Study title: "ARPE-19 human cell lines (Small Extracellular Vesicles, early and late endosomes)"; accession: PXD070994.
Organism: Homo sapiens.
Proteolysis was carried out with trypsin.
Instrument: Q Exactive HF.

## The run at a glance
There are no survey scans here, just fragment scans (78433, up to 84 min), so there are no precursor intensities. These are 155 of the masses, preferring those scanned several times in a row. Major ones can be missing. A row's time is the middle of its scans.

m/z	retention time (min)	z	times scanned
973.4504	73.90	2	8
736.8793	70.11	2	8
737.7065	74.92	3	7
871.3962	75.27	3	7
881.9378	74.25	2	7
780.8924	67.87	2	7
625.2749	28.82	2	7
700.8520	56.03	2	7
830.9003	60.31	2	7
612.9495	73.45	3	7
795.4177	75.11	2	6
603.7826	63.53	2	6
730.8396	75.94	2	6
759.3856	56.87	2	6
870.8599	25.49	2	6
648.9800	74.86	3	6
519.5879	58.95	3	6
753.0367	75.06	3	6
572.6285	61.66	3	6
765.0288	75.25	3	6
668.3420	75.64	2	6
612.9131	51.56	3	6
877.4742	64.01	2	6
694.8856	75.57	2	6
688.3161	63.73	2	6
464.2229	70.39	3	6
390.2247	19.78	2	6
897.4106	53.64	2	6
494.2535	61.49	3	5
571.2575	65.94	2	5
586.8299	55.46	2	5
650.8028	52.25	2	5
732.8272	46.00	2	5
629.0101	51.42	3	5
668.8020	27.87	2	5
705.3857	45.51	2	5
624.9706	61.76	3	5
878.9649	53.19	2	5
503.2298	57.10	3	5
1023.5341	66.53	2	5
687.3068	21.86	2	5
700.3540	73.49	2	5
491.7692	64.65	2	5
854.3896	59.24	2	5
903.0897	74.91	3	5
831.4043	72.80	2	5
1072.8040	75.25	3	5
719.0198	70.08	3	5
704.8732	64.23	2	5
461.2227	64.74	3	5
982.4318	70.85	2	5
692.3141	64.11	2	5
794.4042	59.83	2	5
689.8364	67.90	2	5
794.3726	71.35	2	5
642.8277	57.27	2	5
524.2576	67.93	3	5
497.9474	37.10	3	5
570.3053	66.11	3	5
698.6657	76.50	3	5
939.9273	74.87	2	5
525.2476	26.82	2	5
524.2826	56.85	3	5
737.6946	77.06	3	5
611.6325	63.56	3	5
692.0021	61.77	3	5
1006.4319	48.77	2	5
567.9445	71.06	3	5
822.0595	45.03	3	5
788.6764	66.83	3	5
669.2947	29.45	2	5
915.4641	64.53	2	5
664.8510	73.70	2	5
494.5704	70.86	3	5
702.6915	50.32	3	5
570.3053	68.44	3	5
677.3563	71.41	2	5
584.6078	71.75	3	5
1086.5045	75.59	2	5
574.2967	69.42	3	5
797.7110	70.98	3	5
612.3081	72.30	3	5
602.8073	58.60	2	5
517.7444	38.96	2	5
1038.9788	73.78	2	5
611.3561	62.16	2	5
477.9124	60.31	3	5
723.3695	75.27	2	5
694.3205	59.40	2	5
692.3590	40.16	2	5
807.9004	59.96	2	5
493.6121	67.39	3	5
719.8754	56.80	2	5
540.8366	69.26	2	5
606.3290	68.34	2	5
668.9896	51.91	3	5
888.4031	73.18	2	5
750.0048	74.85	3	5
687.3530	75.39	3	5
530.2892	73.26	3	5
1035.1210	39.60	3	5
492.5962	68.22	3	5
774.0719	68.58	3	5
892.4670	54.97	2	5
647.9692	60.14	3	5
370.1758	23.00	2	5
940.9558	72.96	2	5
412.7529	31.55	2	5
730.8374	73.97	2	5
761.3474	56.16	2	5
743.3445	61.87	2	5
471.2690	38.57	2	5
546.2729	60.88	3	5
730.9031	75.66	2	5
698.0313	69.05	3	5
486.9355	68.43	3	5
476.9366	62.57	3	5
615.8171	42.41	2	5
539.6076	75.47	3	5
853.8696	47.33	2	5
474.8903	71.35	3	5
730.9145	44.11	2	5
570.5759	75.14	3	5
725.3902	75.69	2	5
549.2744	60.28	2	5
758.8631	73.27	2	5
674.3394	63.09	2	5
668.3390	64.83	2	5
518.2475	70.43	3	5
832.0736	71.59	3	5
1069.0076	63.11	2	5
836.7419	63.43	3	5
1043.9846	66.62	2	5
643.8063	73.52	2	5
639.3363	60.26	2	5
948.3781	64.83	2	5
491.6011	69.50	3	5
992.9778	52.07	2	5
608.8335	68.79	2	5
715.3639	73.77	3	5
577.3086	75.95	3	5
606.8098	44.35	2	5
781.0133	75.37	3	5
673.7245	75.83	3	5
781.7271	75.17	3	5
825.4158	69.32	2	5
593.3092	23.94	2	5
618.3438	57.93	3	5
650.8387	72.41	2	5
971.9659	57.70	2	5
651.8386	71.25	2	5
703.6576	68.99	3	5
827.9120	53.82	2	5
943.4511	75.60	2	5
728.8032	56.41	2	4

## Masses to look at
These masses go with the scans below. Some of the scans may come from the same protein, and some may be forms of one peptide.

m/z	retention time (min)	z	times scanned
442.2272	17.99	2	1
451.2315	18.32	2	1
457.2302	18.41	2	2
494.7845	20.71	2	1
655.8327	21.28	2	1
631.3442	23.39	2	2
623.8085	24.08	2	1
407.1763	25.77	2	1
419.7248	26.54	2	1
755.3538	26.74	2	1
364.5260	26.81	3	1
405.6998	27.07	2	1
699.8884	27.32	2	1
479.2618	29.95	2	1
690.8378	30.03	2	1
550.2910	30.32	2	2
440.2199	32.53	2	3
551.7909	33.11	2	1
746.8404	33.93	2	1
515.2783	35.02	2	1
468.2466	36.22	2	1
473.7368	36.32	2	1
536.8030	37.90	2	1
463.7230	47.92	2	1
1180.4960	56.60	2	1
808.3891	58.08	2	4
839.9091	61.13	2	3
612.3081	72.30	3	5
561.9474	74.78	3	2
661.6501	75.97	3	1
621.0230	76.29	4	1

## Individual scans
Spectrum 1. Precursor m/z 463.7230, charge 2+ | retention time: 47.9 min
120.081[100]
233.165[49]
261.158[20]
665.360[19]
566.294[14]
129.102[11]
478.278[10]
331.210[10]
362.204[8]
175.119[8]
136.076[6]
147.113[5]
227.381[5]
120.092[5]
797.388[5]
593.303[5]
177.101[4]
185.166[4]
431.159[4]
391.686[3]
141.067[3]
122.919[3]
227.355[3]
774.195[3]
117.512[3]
Top candidate: EGFDFGVR - secure
From: Lysosomal-trafficking regulator (LYST, Q99698)
Annotated peaks: immonium F 120.081, y1 175.119, y3 331.210, b4-H2O 431.159, y4 478.278, y5 593.303, y7 797.388

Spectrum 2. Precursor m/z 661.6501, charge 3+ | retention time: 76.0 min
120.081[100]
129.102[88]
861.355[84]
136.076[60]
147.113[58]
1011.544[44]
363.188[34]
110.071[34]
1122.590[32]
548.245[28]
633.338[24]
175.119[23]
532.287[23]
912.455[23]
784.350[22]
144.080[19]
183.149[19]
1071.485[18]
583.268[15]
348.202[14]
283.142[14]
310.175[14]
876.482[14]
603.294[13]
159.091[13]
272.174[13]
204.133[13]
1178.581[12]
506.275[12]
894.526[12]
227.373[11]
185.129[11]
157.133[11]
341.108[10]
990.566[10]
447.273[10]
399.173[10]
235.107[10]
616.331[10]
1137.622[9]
Top candidate: C(pyrocam)RVPSYDPLKMDEVYK - uncertain
From: 5'-nucleotidase (NT5E, P21589), if the peptide is right
Annotated peaks: y1-H2O 129.102, immonium Y 136.076, y1 147.113, y2 310.175, b3 399.173, b5 583.268, y6 784.350, b7 861.355, y7 912.455, b9 1071.485, y9 1122.590

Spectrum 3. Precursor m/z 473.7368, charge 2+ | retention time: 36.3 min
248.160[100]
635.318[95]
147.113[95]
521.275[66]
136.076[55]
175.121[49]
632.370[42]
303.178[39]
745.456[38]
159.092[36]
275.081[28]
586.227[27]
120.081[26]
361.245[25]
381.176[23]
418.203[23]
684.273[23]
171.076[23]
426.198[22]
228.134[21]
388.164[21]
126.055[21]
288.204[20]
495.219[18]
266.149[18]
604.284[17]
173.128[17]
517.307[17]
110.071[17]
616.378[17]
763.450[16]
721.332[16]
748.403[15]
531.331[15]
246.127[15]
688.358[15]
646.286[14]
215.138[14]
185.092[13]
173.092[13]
Top candidate: (pyro)-QSLNC(cam)LTK - secure
From: Glutathione S-transferase LANCL1 (LANCL1, O43813)
Annotated peaks: y1 147.113, a2 171.076, y2 248.160, y3 361.245, int(LNC(cam)) 388.164, b4 426.198, y4 521.275, b5 586.227, y5 635.318, y6 748.403

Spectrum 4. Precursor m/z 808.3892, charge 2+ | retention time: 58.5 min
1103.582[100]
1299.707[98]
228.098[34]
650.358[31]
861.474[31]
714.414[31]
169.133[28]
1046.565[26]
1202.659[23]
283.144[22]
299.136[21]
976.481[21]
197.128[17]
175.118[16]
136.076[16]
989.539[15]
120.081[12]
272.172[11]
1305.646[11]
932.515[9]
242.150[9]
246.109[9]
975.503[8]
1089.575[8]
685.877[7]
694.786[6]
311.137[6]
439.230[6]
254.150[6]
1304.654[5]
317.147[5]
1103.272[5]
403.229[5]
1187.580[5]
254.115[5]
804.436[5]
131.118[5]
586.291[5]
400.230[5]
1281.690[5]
Top candidate: FYTDLN(deam)GYQIQPR - probable
From: Alpha-mannosidase 2 (MAN2A1, Q16706)
Annotated peaks: immonium F 120.081, immonium Y 136.076, y1 175.118, y2 272.172, a2 283.144, b2 311.137, y3 400.230, y6 804.436, y8 976.481, y9 1089.575, y10-NH3 1187.580, y11 1305.646

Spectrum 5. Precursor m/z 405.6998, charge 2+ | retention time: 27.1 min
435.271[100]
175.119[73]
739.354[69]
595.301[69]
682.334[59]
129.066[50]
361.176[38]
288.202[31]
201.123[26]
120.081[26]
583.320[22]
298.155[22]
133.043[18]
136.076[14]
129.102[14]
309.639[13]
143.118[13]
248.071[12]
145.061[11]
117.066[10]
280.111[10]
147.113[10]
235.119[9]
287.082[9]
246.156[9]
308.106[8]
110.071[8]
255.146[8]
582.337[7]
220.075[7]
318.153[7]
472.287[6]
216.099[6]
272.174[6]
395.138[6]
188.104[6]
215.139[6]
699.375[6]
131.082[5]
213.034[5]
Top candidate: AGSC(cam)FIR - secure
From: Probable phospholipid-transporting ATPase IIB (ATP9B, O43861)
Annotated peaks: int(GS-CO) 117.066, immonium F 120.081, b2 129.066, immonium C(cam) 133.043, int(GS) 145.061, y1 175.119, a3 188.104, b3 216.099, int(SC(cam)-CO) 220.075, int(SC(cam)) 248.071, int(C(cam)F-CO) 280.111, y2 288.202, y4++ 298.155, int(C(cam)F) 308.106, y6-H2O++ 361.176, int(SC(cam)F) 395.138, y3 435.271, y4 595.301, y5 682.334, y6 739.354

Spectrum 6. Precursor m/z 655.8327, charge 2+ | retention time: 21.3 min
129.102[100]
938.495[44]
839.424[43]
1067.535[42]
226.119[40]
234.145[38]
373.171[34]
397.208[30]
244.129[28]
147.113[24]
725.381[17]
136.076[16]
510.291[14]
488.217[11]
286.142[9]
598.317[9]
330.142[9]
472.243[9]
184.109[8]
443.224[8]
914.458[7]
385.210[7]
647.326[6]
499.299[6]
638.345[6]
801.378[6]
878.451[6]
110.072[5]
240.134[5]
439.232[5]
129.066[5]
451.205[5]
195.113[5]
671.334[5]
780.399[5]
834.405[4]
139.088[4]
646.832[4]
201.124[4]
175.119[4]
Top candidate: DKEVNSQLYSK - secure
From: Probable phospholipid-transporting ATPase IIB (ATP9B, O43861)
Annotated peaks: y1-H2O 129.102, immonium Y 136.076, y1 147.113, b2-H2O 226.119, y2 234.145, b2 244.129, int(NSQ) 330.142, b3 373.171, y3 397.208, int(NSQL) 443.224, b4 472.243, y4 510.291, y10++ 598.317, y5 638.345, p-H2O++ 646.832, p-NH3++ 647.326, y6 725.381, b7 801.378, y7 839.424, b8 914.458, y8 938.495, y9 1067.535

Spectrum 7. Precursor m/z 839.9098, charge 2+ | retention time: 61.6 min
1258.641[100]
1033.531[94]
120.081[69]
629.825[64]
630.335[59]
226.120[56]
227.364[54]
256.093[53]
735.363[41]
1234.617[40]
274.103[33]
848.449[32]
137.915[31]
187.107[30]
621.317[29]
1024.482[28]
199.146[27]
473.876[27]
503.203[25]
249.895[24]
Top candidate: EGSFPQGQLSMLQEK - probable
From: Alpha-mannosidase 2 (MAN2A1, Q16706)
Annotated peaks: immonium F 120.081, int(PQ) 226.120, b3-H2O 256.093, b3 274.103, y11-NH3++ 621.317, y11++ 629.825, y6 735.363, y7 848.449, y9 1033.531, y11 1258.641

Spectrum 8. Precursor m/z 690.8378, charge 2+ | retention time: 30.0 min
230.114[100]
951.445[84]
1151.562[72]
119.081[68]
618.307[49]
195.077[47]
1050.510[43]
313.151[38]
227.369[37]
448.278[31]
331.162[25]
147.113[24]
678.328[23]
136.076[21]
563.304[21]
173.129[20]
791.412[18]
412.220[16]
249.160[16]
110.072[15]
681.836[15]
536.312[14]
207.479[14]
Top candidate: TQTVC(cam)LDDTTVK - secure
From: Ras-related protein Rab-5C (RAB5C, P51148) (or a close relative)
Annotated peaks: y1 147.113, b2 230.114, b3-H2O 313.151, b3 331.162, b4-H2O 412.220, y4 448.278, y5 563.304, y6 678.328, p-H2O++ 681.836, y7 791.412, y8 951.445, y9 1050.510, y10 1151.562

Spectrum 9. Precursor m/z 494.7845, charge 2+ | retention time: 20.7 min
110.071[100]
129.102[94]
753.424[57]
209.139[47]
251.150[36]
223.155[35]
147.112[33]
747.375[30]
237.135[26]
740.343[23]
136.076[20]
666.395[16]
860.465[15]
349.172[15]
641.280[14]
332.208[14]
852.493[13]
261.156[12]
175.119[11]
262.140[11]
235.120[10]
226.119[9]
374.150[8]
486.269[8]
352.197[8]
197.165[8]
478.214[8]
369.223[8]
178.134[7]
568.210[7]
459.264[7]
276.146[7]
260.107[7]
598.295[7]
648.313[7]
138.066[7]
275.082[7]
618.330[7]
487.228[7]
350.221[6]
Top candidate: KLVC(cam)NINK - secure
From: Alpha-(1,6)-fucosyltransferase (FUT8, Q9BYC5)
Annotated peaks: y1-H2O 129.102, y1 147.112, b4++ 251.150, y2 261.156, p-NH3++ 486.269, b5-NH3 598.295, y5 648.313, y6 747.375, y7 860.465
Probably co-isolated: HLVYESDK (2+, m/z 495.75): y2 262.140, y3 349.172, b3 350.221, y4 478.214, y5 641.280, y6 740.343

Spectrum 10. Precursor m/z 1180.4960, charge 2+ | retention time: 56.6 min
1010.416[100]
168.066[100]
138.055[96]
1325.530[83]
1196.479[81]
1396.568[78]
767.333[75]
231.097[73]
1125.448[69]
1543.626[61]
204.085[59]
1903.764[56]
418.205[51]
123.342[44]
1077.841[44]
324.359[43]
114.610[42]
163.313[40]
Top candidate: AGVTEETEFAEADQDFSDENR - probable
From: Probable phospholipid-transporting ATPase IIB (ATP9B, O43861)
Annotated peaks: int(TE) 231.097, y3 418.205, y6 767.333, y8 1010.416, y9 1125.448, y10 1196.479, y11 1325.530, y12 1396.568, y13 1543.626

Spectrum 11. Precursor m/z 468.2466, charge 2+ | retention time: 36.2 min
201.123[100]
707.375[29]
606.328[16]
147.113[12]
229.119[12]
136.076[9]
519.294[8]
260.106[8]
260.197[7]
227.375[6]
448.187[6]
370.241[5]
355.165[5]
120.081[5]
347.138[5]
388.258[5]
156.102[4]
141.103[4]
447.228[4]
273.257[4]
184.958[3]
Top candidate: DLTSMQLK - secure
From: Probable phospholipid-transporting ATPase IIB (ATP9B, O43861) (or a close relative)
Annotated peaks: y1 147.113, a2 201.123, b2 229.119, int(MQ) 260.106, y2 260.197, int(SMQ) 347.138, y3 388.258, int(TSMQ) 448.187, y4 519.294, y5 606.328, y6 707.375

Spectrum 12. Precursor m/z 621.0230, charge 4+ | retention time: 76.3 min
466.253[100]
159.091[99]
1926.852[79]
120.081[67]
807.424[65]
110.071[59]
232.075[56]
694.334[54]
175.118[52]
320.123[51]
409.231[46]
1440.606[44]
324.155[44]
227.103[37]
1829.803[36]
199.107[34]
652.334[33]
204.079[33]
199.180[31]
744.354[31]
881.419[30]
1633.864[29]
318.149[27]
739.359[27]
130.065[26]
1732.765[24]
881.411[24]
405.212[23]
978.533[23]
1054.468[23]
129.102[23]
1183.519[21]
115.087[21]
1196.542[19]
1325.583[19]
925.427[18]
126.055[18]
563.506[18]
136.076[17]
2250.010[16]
Top candidate: AC(cam)PPEPPPEHWEEDASWGPHR - secure
From: Beta-1,4-galactosyltransferase 7 (B4GALT7, Q9UBV7)
Annotated peaks: immonium H 110.071, immonium W 159.091, y1 175.118, int(PE-CO) 199.107, a2 204.079, int(PE) 227.103, b2 232.075, int(PPE) 324.155, y3 409.231, y4 466.253, y5 652.334, y6 739.359, y8 925.427, y9 1054.468, y10 1183.519, y14 1732.765, y15 1829.803, y16 1926.852, y19 2250.010

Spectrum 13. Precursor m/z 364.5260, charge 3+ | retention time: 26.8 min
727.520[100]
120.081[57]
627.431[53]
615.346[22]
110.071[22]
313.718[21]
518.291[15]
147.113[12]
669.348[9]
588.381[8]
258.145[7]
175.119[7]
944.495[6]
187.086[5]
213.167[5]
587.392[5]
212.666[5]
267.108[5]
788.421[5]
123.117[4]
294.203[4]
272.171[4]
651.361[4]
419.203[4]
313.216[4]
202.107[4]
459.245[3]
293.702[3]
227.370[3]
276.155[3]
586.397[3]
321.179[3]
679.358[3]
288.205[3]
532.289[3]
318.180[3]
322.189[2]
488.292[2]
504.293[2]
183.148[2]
Top candidate: FDRFLHEK - secure
From: Receptor expression-enhancing protein 5 (REEP5, Q00765)
Annotated peaks: immonium H 110.071, immonium F 120.081, y1 147.113, y2-H2O 258.145, y2 276.155, b3 419.203, int(DRFL) 532.289, a5 651.361, b5 679.358, y7 944.495

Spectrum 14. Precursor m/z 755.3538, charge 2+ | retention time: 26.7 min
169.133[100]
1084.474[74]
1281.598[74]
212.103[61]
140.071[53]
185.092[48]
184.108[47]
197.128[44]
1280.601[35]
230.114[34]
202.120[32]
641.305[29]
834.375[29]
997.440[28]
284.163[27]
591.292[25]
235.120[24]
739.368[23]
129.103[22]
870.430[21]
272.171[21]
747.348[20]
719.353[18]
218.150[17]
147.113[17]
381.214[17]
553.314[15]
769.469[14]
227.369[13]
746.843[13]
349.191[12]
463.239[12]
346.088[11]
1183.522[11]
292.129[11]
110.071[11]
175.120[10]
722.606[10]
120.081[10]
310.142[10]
Top candidate: QTPVSYDQGANMAK - secure
From: Rho-related GTP-binding protein RhoE (RND3, P61587)
Annotated peaks: y1-H2O 129.103, y1 147.113, a2 202.120, b2-H2O 212.103, y2 218.150, b2 230.114, int(PVS) 284.163, b3-NH3 310.142, y3 349.191, y4 463.239, y6 591.292, y7 719.353, p-NH3++ 746.843, p-NH3++ 13C 747.348, y8 834.375, y9 997.440, y10 1084.474, y12 1280.601

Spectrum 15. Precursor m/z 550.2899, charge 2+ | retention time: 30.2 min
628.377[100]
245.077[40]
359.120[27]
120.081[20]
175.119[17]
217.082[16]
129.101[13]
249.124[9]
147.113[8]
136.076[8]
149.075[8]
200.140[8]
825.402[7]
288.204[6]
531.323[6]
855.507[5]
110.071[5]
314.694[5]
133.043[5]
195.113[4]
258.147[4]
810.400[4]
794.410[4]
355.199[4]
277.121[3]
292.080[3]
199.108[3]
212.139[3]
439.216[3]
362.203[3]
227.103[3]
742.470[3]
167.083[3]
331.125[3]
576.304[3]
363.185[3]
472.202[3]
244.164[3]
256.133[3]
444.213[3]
Top candidate: DENIPGTVVR - secure
From: Probable phospholipid-transporting ATPase IIB (ATP9B, O43861)
Annotated peaks: y1 175.119, a2 217.082, b2 245.077, int(GTV) 258.147, y6++ 314.694, a3 331.125, int(PGTV) 355.199, b3 359.120, b4 472.202, y5 531.323, y6 628.377, y8 855.507

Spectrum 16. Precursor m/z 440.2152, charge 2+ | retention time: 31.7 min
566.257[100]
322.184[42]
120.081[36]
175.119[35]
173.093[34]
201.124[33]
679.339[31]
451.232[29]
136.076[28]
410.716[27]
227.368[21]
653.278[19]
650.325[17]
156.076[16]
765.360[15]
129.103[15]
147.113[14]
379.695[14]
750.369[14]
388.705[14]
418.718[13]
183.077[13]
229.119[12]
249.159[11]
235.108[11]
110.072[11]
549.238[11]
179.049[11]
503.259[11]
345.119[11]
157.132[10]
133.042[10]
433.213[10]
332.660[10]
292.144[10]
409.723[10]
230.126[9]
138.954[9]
Top candidate: EAIDEFR - secure
From: Probable phospholipid-transporting ATPase IIB (ATP9B, O43861)
Annotated peaks: immonium F 120.081, a2 173.093, y1 175.119, b2-H2O 183.077, int(ID-CO) 201.124, int(ID) 229.119, y2 322.184, y3-H2O 433.213, y3 451.232, y4-NH3 549.238, y4 566.257, y5 679.339, y6 750.369

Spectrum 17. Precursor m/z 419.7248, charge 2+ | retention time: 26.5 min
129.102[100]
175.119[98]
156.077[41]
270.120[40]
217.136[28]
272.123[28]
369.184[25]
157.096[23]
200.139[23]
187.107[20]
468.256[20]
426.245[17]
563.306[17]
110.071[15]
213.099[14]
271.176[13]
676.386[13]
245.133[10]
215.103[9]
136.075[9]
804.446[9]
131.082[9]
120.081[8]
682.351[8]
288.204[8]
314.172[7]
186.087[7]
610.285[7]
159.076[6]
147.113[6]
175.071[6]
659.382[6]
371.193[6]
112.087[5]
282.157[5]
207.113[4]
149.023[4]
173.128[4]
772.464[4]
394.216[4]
Top candidate: GVDVVVGGH - secure
From: 5'-nucleotidase (NT5E, P21589)
Annotated peaks: immonium H 110.071, a2 129.102, y1 156.077, b2 157.096, int(VD-CO) 187.107, y2 213.099, int(VD) 215.103, y3 270.120, b3 272.123, int(VDV) 314.172, y4 369.184, b4 371.193, y5 468.256, y7 682.351

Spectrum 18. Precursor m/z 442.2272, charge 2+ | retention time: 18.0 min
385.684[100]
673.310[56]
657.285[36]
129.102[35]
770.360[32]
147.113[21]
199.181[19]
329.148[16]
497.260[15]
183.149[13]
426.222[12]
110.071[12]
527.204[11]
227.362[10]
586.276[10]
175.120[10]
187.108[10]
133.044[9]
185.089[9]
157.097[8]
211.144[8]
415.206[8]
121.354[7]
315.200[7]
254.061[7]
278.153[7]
Top candidate: LPSGNHMK - secure
From: Cell surface glycoprotein MUC18 (MCAM, P43121)
Annotated peaks: immonium H 110.071, y1-H2O 129.102, y1 147.113, a2 183.149, b2 211.144, y2 278.153, y7++ 385.684, y5 586.276, y6 673.310, y7 770.360

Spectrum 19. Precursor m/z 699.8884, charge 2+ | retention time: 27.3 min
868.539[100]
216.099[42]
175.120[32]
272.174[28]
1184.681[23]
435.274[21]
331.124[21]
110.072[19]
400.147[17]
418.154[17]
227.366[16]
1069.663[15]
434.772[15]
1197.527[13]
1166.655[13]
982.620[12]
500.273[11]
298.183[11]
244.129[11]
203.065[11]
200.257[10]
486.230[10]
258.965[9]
Top candidate: SQDSLPQKNIIR - probable
From: Alpha-mannosidase 2 (MAN2A1, Q16706)
Annotated peaks: y1 175.120, int(DS) 203.065, b2 216.099, b3 331.124, b4-H2O 400.147, b4 418.154, y7++ 434.772, y7 868.539, y10-NH3 1166.655

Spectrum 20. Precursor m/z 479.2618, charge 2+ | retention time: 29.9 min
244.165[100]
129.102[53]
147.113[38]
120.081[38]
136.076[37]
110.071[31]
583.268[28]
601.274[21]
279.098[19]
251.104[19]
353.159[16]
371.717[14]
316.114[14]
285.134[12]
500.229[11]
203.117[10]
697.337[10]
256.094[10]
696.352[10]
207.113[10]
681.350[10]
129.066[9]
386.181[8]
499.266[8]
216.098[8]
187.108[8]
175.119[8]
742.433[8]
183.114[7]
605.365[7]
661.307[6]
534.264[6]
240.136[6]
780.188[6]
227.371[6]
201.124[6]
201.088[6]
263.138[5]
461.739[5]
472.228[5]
Top candidate: TNHFTIPK - secure
From: Interleukin-6 receptor subunit beta (IL6ST, P40189)
Annotated peaks: immonium H 110.071, immonium F 120.081, y1-H2O 129.102, y1 147.113, b2 216.098, y2 244.165, int(HF) 285.134, b3 353.159, y6++ 371.717, int(HFT) 386.181, a4 472.228, int(HFTI) 499.266, b4 500.229, b5-H2O 583.268, b5 601.274, y5 605.365, b6-H2O 696.352, b6-NH3 697.337, y6 742.433

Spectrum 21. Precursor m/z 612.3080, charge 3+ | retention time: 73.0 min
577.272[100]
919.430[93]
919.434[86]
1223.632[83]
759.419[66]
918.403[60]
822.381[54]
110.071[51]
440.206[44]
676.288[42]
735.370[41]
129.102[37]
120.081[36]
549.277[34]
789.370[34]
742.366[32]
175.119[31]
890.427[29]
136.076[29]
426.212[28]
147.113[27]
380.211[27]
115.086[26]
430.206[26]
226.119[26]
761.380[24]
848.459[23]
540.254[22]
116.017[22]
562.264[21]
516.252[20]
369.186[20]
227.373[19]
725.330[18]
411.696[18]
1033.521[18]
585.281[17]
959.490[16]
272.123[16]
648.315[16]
Compared with scan 7, this peptide measures about 156.10 Da heavier. Recurring here: scan 7's y6, y7 and y9. Moved by the same mass: that scan's b3 to 430.206 (b4 here).
Top candidate: REGSFPQGQLSMLQEK - probable
From: Alpha-mannosidase 2 (MAN2A1, Q16706)
Annotated peaks: immonium F 120.081, y1-H2O 129.102, y1 147.113, b4 430.206, a5 549.277, b5 577.272, b11-H2O++ 585.281, y6 735.370, y7 848.459, y8-NH3 959.490, y9 1033.521

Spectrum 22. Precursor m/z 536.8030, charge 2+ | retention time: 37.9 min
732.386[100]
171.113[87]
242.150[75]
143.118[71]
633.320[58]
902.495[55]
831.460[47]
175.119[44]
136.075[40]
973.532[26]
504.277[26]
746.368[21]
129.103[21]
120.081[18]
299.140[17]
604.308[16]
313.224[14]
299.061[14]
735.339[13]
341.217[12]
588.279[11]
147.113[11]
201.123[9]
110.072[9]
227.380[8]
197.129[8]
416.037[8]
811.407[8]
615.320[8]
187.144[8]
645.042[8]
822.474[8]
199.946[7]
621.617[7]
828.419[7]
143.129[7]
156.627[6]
Top candidate: VAAVVESLER - secure
From: Probable phospholipid-transporting ATPase IIB (ATP9B, O43861)
Annotated peaks: a2 143.118, b2 171.113, y1 175.119, int(SL) 201.123, b3 242.150, a4 313.224, b4 341.217, y4 504.277, y5 633.320, y6 732.386, y7 831.460, y8 902.495, y9 973.532

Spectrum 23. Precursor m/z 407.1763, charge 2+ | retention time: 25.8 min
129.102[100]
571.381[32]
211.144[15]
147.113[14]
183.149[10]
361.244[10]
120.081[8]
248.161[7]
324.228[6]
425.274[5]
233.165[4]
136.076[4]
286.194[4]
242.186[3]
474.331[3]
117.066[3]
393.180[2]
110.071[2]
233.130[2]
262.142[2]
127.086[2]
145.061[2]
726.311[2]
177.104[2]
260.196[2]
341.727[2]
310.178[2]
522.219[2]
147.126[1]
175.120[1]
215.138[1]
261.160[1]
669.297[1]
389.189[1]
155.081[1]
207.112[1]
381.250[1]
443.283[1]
Top candidate: SGFEMDK - probable
From: 5'-nucleotidase (NT5E, P21589)
Annotated peaks: a2 117.066, immonium F 120.081, y1-H2O 129.102, b2 145.061, y1 147.113, y2 262.142, y3 393.180, y4 522.219, y5 669.297, y6 726.311

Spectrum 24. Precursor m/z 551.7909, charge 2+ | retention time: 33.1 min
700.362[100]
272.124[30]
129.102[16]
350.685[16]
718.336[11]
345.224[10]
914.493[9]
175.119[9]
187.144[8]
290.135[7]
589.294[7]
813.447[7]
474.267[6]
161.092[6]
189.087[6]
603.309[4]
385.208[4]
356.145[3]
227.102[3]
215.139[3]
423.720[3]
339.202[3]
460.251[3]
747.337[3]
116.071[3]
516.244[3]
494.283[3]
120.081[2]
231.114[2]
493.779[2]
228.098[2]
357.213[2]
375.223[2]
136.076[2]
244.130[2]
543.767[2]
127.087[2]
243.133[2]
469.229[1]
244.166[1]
Top candidate: TSTIPEELGR - secure
From: Probable phospholipid-transporting ATPase IIB (ATP9B, O43861)
Annotated peaks: a2 161.092, y1 175.119, int(TI-CO) 187.144, b2 189.087, int(TI) 215.139, int(PE) 227.102, int(EL) 243.133, b3-H2O 272.124, b3 290.135, y3 345.224, y6++ 350.685, int(PEE) 356.145, b4-H2O 385.208, int(IPEE) 469.229, y4 474.267, y5 603.309, y6 700.362, y7 813.447, y8 914.493

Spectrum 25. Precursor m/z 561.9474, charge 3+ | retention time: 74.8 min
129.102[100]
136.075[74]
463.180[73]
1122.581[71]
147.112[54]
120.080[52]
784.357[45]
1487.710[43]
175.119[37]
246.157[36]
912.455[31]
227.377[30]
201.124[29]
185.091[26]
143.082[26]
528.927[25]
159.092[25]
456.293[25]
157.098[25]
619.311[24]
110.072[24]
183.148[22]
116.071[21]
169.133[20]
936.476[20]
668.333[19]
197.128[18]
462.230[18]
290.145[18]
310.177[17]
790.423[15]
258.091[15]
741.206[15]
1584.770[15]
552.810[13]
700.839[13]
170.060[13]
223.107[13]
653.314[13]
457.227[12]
Top candidate: VPSYDPLKMDEVYK - secure
From: 5'-nucleotidase (NT5E, P21589)
Annotated peaks: y1-H2O 129.102, immonium Y 136.075, y1 147.112, a2 169.133, b2 197.128, y2 310.177, int(PSYD) 463.180, y13+++ 528.927, y10++ 619.311, y5 653.314, y11++ 700.839, y6 784.357, y7 912.455, y9 1122.581, y12 1487.710, y13 1584.770

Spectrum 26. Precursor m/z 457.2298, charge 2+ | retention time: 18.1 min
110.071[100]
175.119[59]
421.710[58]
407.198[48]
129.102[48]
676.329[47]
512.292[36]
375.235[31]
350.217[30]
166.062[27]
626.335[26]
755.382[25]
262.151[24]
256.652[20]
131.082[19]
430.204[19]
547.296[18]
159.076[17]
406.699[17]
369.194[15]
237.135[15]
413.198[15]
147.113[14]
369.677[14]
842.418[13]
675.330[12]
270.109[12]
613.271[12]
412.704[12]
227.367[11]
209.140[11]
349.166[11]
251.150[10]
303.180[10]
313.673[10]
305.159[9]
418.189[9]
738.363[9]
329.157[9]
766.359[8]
Top candidate: ASENHLSR - secure
From: Transmembrane 4 L6 family member 1 (TM4SF1, P30408)
Annotated peaks: immonium H 110.071, a2 131.082, b2 159.076, y1 175.119, int(HL) 251.150, y4++ 256.652, y2 262.151, y5-NH3++ 305.159, y5++ 313.673, y6-H2O++ 369.194, y6-NH3++ 369.677, y3 375.235, y7-H2O++ 412.704, y7-NH3++ 413.198, y7++ 421.710, y4 512.292, y5 626.335, y6-NH3 738.363, y6 755.382, y7 842.418

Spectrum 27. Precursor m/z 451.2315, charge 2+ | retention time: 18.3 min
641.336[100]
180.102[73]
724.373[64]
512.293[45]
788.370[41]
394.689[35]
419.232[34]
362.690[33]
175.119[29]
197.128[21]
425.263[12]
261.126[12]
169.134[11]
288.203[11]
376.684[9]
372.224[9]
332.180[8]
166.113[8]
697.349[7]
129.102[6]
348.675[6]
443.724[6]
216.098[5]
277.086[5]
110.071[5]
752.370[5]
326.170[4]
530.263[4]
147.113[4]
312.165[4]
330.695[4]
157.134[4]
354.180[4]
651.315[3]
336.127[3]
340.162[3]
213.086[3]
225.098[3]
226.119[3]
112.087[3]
Top candidate: IM(ox)ESHLR - secure
From: Alpha-mannosidase 2 (MAN2A1, Q16706)
Annotated peaks: immonium H 110.071, immonium R-NH3 112.087, y1 175.119, b2-CH4SO 197.128, int(SH) 225.098, b2 261.126, int(M(ox)E) 277.086, y2 288.203, y5-H2O++ 312.165, b3-CH4SO 326.170, y6-CH4SO++ 362.690, y6++ 394.689, p-CH4SO++ 419.232, y3 425.263, y4 512.293, y5 641.336, y6-CH4SO 724.373, y6 788.370

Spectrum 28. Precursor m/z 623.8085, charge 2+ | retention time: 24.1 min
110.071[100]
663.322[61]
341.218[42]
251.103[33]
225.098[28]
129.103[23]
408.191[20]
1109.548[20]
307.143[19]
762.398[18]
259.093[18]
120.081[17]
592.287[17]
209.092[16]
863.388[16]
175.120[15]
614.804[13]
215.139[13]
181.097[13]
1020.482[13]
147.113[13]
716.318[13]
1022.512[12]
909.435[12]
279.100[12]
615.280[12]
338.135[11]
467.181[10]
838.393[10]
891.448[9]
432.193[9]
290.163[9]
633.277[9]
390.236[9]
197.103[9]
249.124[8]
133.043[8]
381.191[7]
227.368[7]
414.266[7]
Top candidate: HSLASTELTC(cam)K - secure
From: Netrin receptor UNC5B (UNC5B, Q8IZJ1)
Annotated peaks: immonium H 110.071, y1-H2O 129.103, immonium C(cam) 133.043, y1 147.113, a2 197.103, b2 225.098, y2 307.143, y3 408.191, p-H2O++ 614.804, y7 838.393, y8 909.435, y9 1022.512, y10 1109.548

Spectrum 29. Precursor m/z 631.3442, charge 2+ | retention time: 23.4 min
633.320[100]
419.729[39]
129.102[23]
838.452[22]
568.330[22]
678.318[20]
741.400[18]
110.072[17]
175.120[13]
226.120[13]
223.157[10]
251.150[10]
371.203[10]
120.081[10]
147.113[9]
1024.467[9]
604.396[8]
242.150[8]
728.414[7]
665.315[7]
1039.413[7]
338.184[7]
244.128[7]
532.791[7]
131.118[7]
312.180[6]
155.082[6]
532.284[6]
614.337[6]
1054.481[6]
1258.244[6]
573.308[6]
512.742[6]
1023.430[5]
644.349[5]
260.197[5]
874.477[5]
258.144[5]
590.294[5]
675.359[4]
Top candidate: no confident match

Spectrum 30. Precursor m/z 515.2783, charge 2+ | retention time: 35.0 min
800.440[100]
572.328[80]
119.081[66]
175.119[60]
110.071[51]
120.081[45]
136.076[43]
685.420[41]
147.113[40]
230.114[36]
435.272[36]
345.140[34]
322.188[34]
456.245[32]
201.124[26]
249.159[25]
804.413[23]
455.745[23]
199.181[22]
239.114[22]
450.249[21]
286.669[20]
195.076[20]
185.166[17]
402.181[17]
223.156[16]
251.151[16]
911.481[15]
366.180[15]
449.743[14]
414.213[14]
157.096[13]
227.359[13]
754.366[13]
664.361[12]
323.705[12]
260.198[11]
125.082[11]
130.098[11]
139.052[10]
Top candidate: TQDIHIFR - secure
From: Probable phospholipid-transporting ATPase IIB (ATP9B, O43861)
Annotated peaks: immonium H 110.071, immonium F 120.081, y1 175.119, int(IH-CO) 223.156, b2 230.114, int(IH) 251.151, y4++ 286.669, y2 322.188, b3 345.140, int(DIH) 366.180, y3 435.272, y7-H2O++ 455.745, y7-NH3++ 456.245, y4 572.328, y5 685.420, y6 800.440, y7-NH3 911.481

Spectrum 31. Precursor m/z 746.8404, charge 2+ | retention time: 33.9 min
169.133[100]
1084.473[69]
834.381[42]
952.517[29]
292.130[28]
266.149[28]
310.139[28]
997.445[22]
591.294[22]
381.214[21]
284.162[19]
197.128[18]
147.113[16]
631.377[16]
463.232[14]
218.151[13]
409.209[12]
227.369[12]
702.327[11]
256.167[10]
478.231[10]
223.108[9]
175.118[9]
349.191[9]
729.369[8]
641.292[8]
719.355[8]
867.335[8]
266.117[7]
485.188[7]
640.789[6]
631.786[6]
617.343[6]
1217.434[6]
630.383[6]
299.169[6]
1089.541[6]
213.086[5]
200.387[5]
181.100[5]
Against scan 14, this peptide measures about 17.03 Da lighter. Recurring here: that scan's y2, y3, y4, y6, y7, y8, y9 and y10. Shifted by that mass: that scan's b2 to 213.086.
Top candidate: (pyro)-QTPVSYDQGANMAK - secure
From: Rho-related GTP-binding protein RhoE (RND3, P61587)
Annotated peaks: y1 147.113, int(PV-CO) 169.133, int(PV) 197.128, b2 213.086, y2 218.151, int(PVS-H2O) 266.149, int(PVS) 284.162, b3-H2O 292.130, b3 310.139, y3 349.191, a4 381.214, b4 409.209, y4 463.232, b5-H2O 478.231, y6 591.294, y12-H2O++ 631.786, b6-H2O 641.292, y7-NH3 702.327, y7 719.355, y8 834.381, y9 997.445, y10 1084.473

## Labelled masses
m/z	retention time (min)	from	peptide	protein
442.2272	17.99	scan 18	LPSGNHMK	MCAM
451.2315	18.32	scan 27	IM(ox)ESHLR	MAN2A1
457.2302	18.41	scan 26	ASENHLSR	TM4SF1
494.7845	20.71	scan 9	KLVC(cam)NINK	FUT8
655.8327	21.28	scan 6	DKEVNSQLYSK	ATP9B
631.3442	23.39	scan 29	not assigned	-
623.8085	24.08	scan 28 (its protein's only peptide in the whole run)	HSLASTELTC(cam)K	UNC5B (rests on one peptide)
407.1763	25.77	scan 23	SGFEMDK	NT5E
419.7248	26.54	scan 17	GVDVVVGGH	NT5E
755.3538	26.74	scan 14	QTPVSYDQGANMAK	RND3
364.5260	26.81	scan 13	FDRFLHEK	REEP5
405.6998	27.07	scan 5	AGSC(cam)FIR	ATP9B
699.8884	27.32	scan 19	SQDSLPQKNIIR	MAN2A1
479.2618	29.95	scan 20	TNHFTIPK	IL6ST
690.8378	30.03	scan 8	TQTVC(cam)LDDTTVK	RAB5C (or a close relative)
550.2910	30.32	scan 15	DENIPGTVVR	ATP9B
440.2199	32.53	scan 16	EAIDEFR	ATP9B
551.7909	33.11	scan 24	TSTIPEELGR	ATP9B
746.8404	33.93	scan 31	(pyro)-QTPVSYDQGANMAK	RND3
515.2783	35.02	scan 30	TQDIHIFR	ATP9B
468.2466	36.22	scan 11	DLTSMQLK	ATP9B (or a close relative)
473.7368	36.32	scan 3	(pyro)-QSLNC(cam)LTK	LANCL1
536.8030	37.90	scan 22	VAAVVESLER	ATP9B
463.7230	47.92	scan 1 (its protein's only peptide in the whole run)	EGFDFGVR	LYST (rests on one peptide)
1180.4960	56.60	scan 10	AGVTEETEFAEADQDFSDENR	ATP9B
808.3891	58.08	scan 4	FYTDLN(deam)GYQIQPR	MAN2A1
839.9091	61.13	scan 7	EGSFPQGQLSMLQEK	MAN2A1
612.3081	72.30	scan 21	REGSFPQGQLSMLQEK	MAN2A1
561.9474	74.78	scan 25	VPSYDPLKMDEVYK	NT5E
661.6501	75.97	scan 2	C(pyrocam)RVPSYDPLKMDEVYK (only a guess)	NT5E, if the peptide is right
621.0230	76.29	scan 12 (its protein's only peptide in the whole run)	AC(cam)PPEPPPEHWEEDASWGPHR	B4GALT7 (rests on one peptide)

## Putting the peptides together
- Scans 4, 7, 19, 21 and 27: 5 peptides of Alpha-mannosidase 2 (MAN2A1, Q16706). These scans cover residues 39-54, 520-526, 631-642 and 892-904 of its 1144 residues.
- Scans 5, 6, 10, 11, 15, 16, 22, 24 and 30: 9 peptides of Probable phospholipid-transporting ATPase IIB (ATP9B, O43861). These scans cover residues 197-203, 208-218, 259-265, 442-461, 562-582, 609-616, 721-730 and 786-793 of its 1147 residues. 1 of the peptides could also come from a close relative.
- Scans 17, 23 and 25: 3 peptides of 5'-nucleotidase (NT5E, P21589). These scans cover residues 221-227, 235-243 and 481-494 of its 574 residues. Scan 2 may belong here too.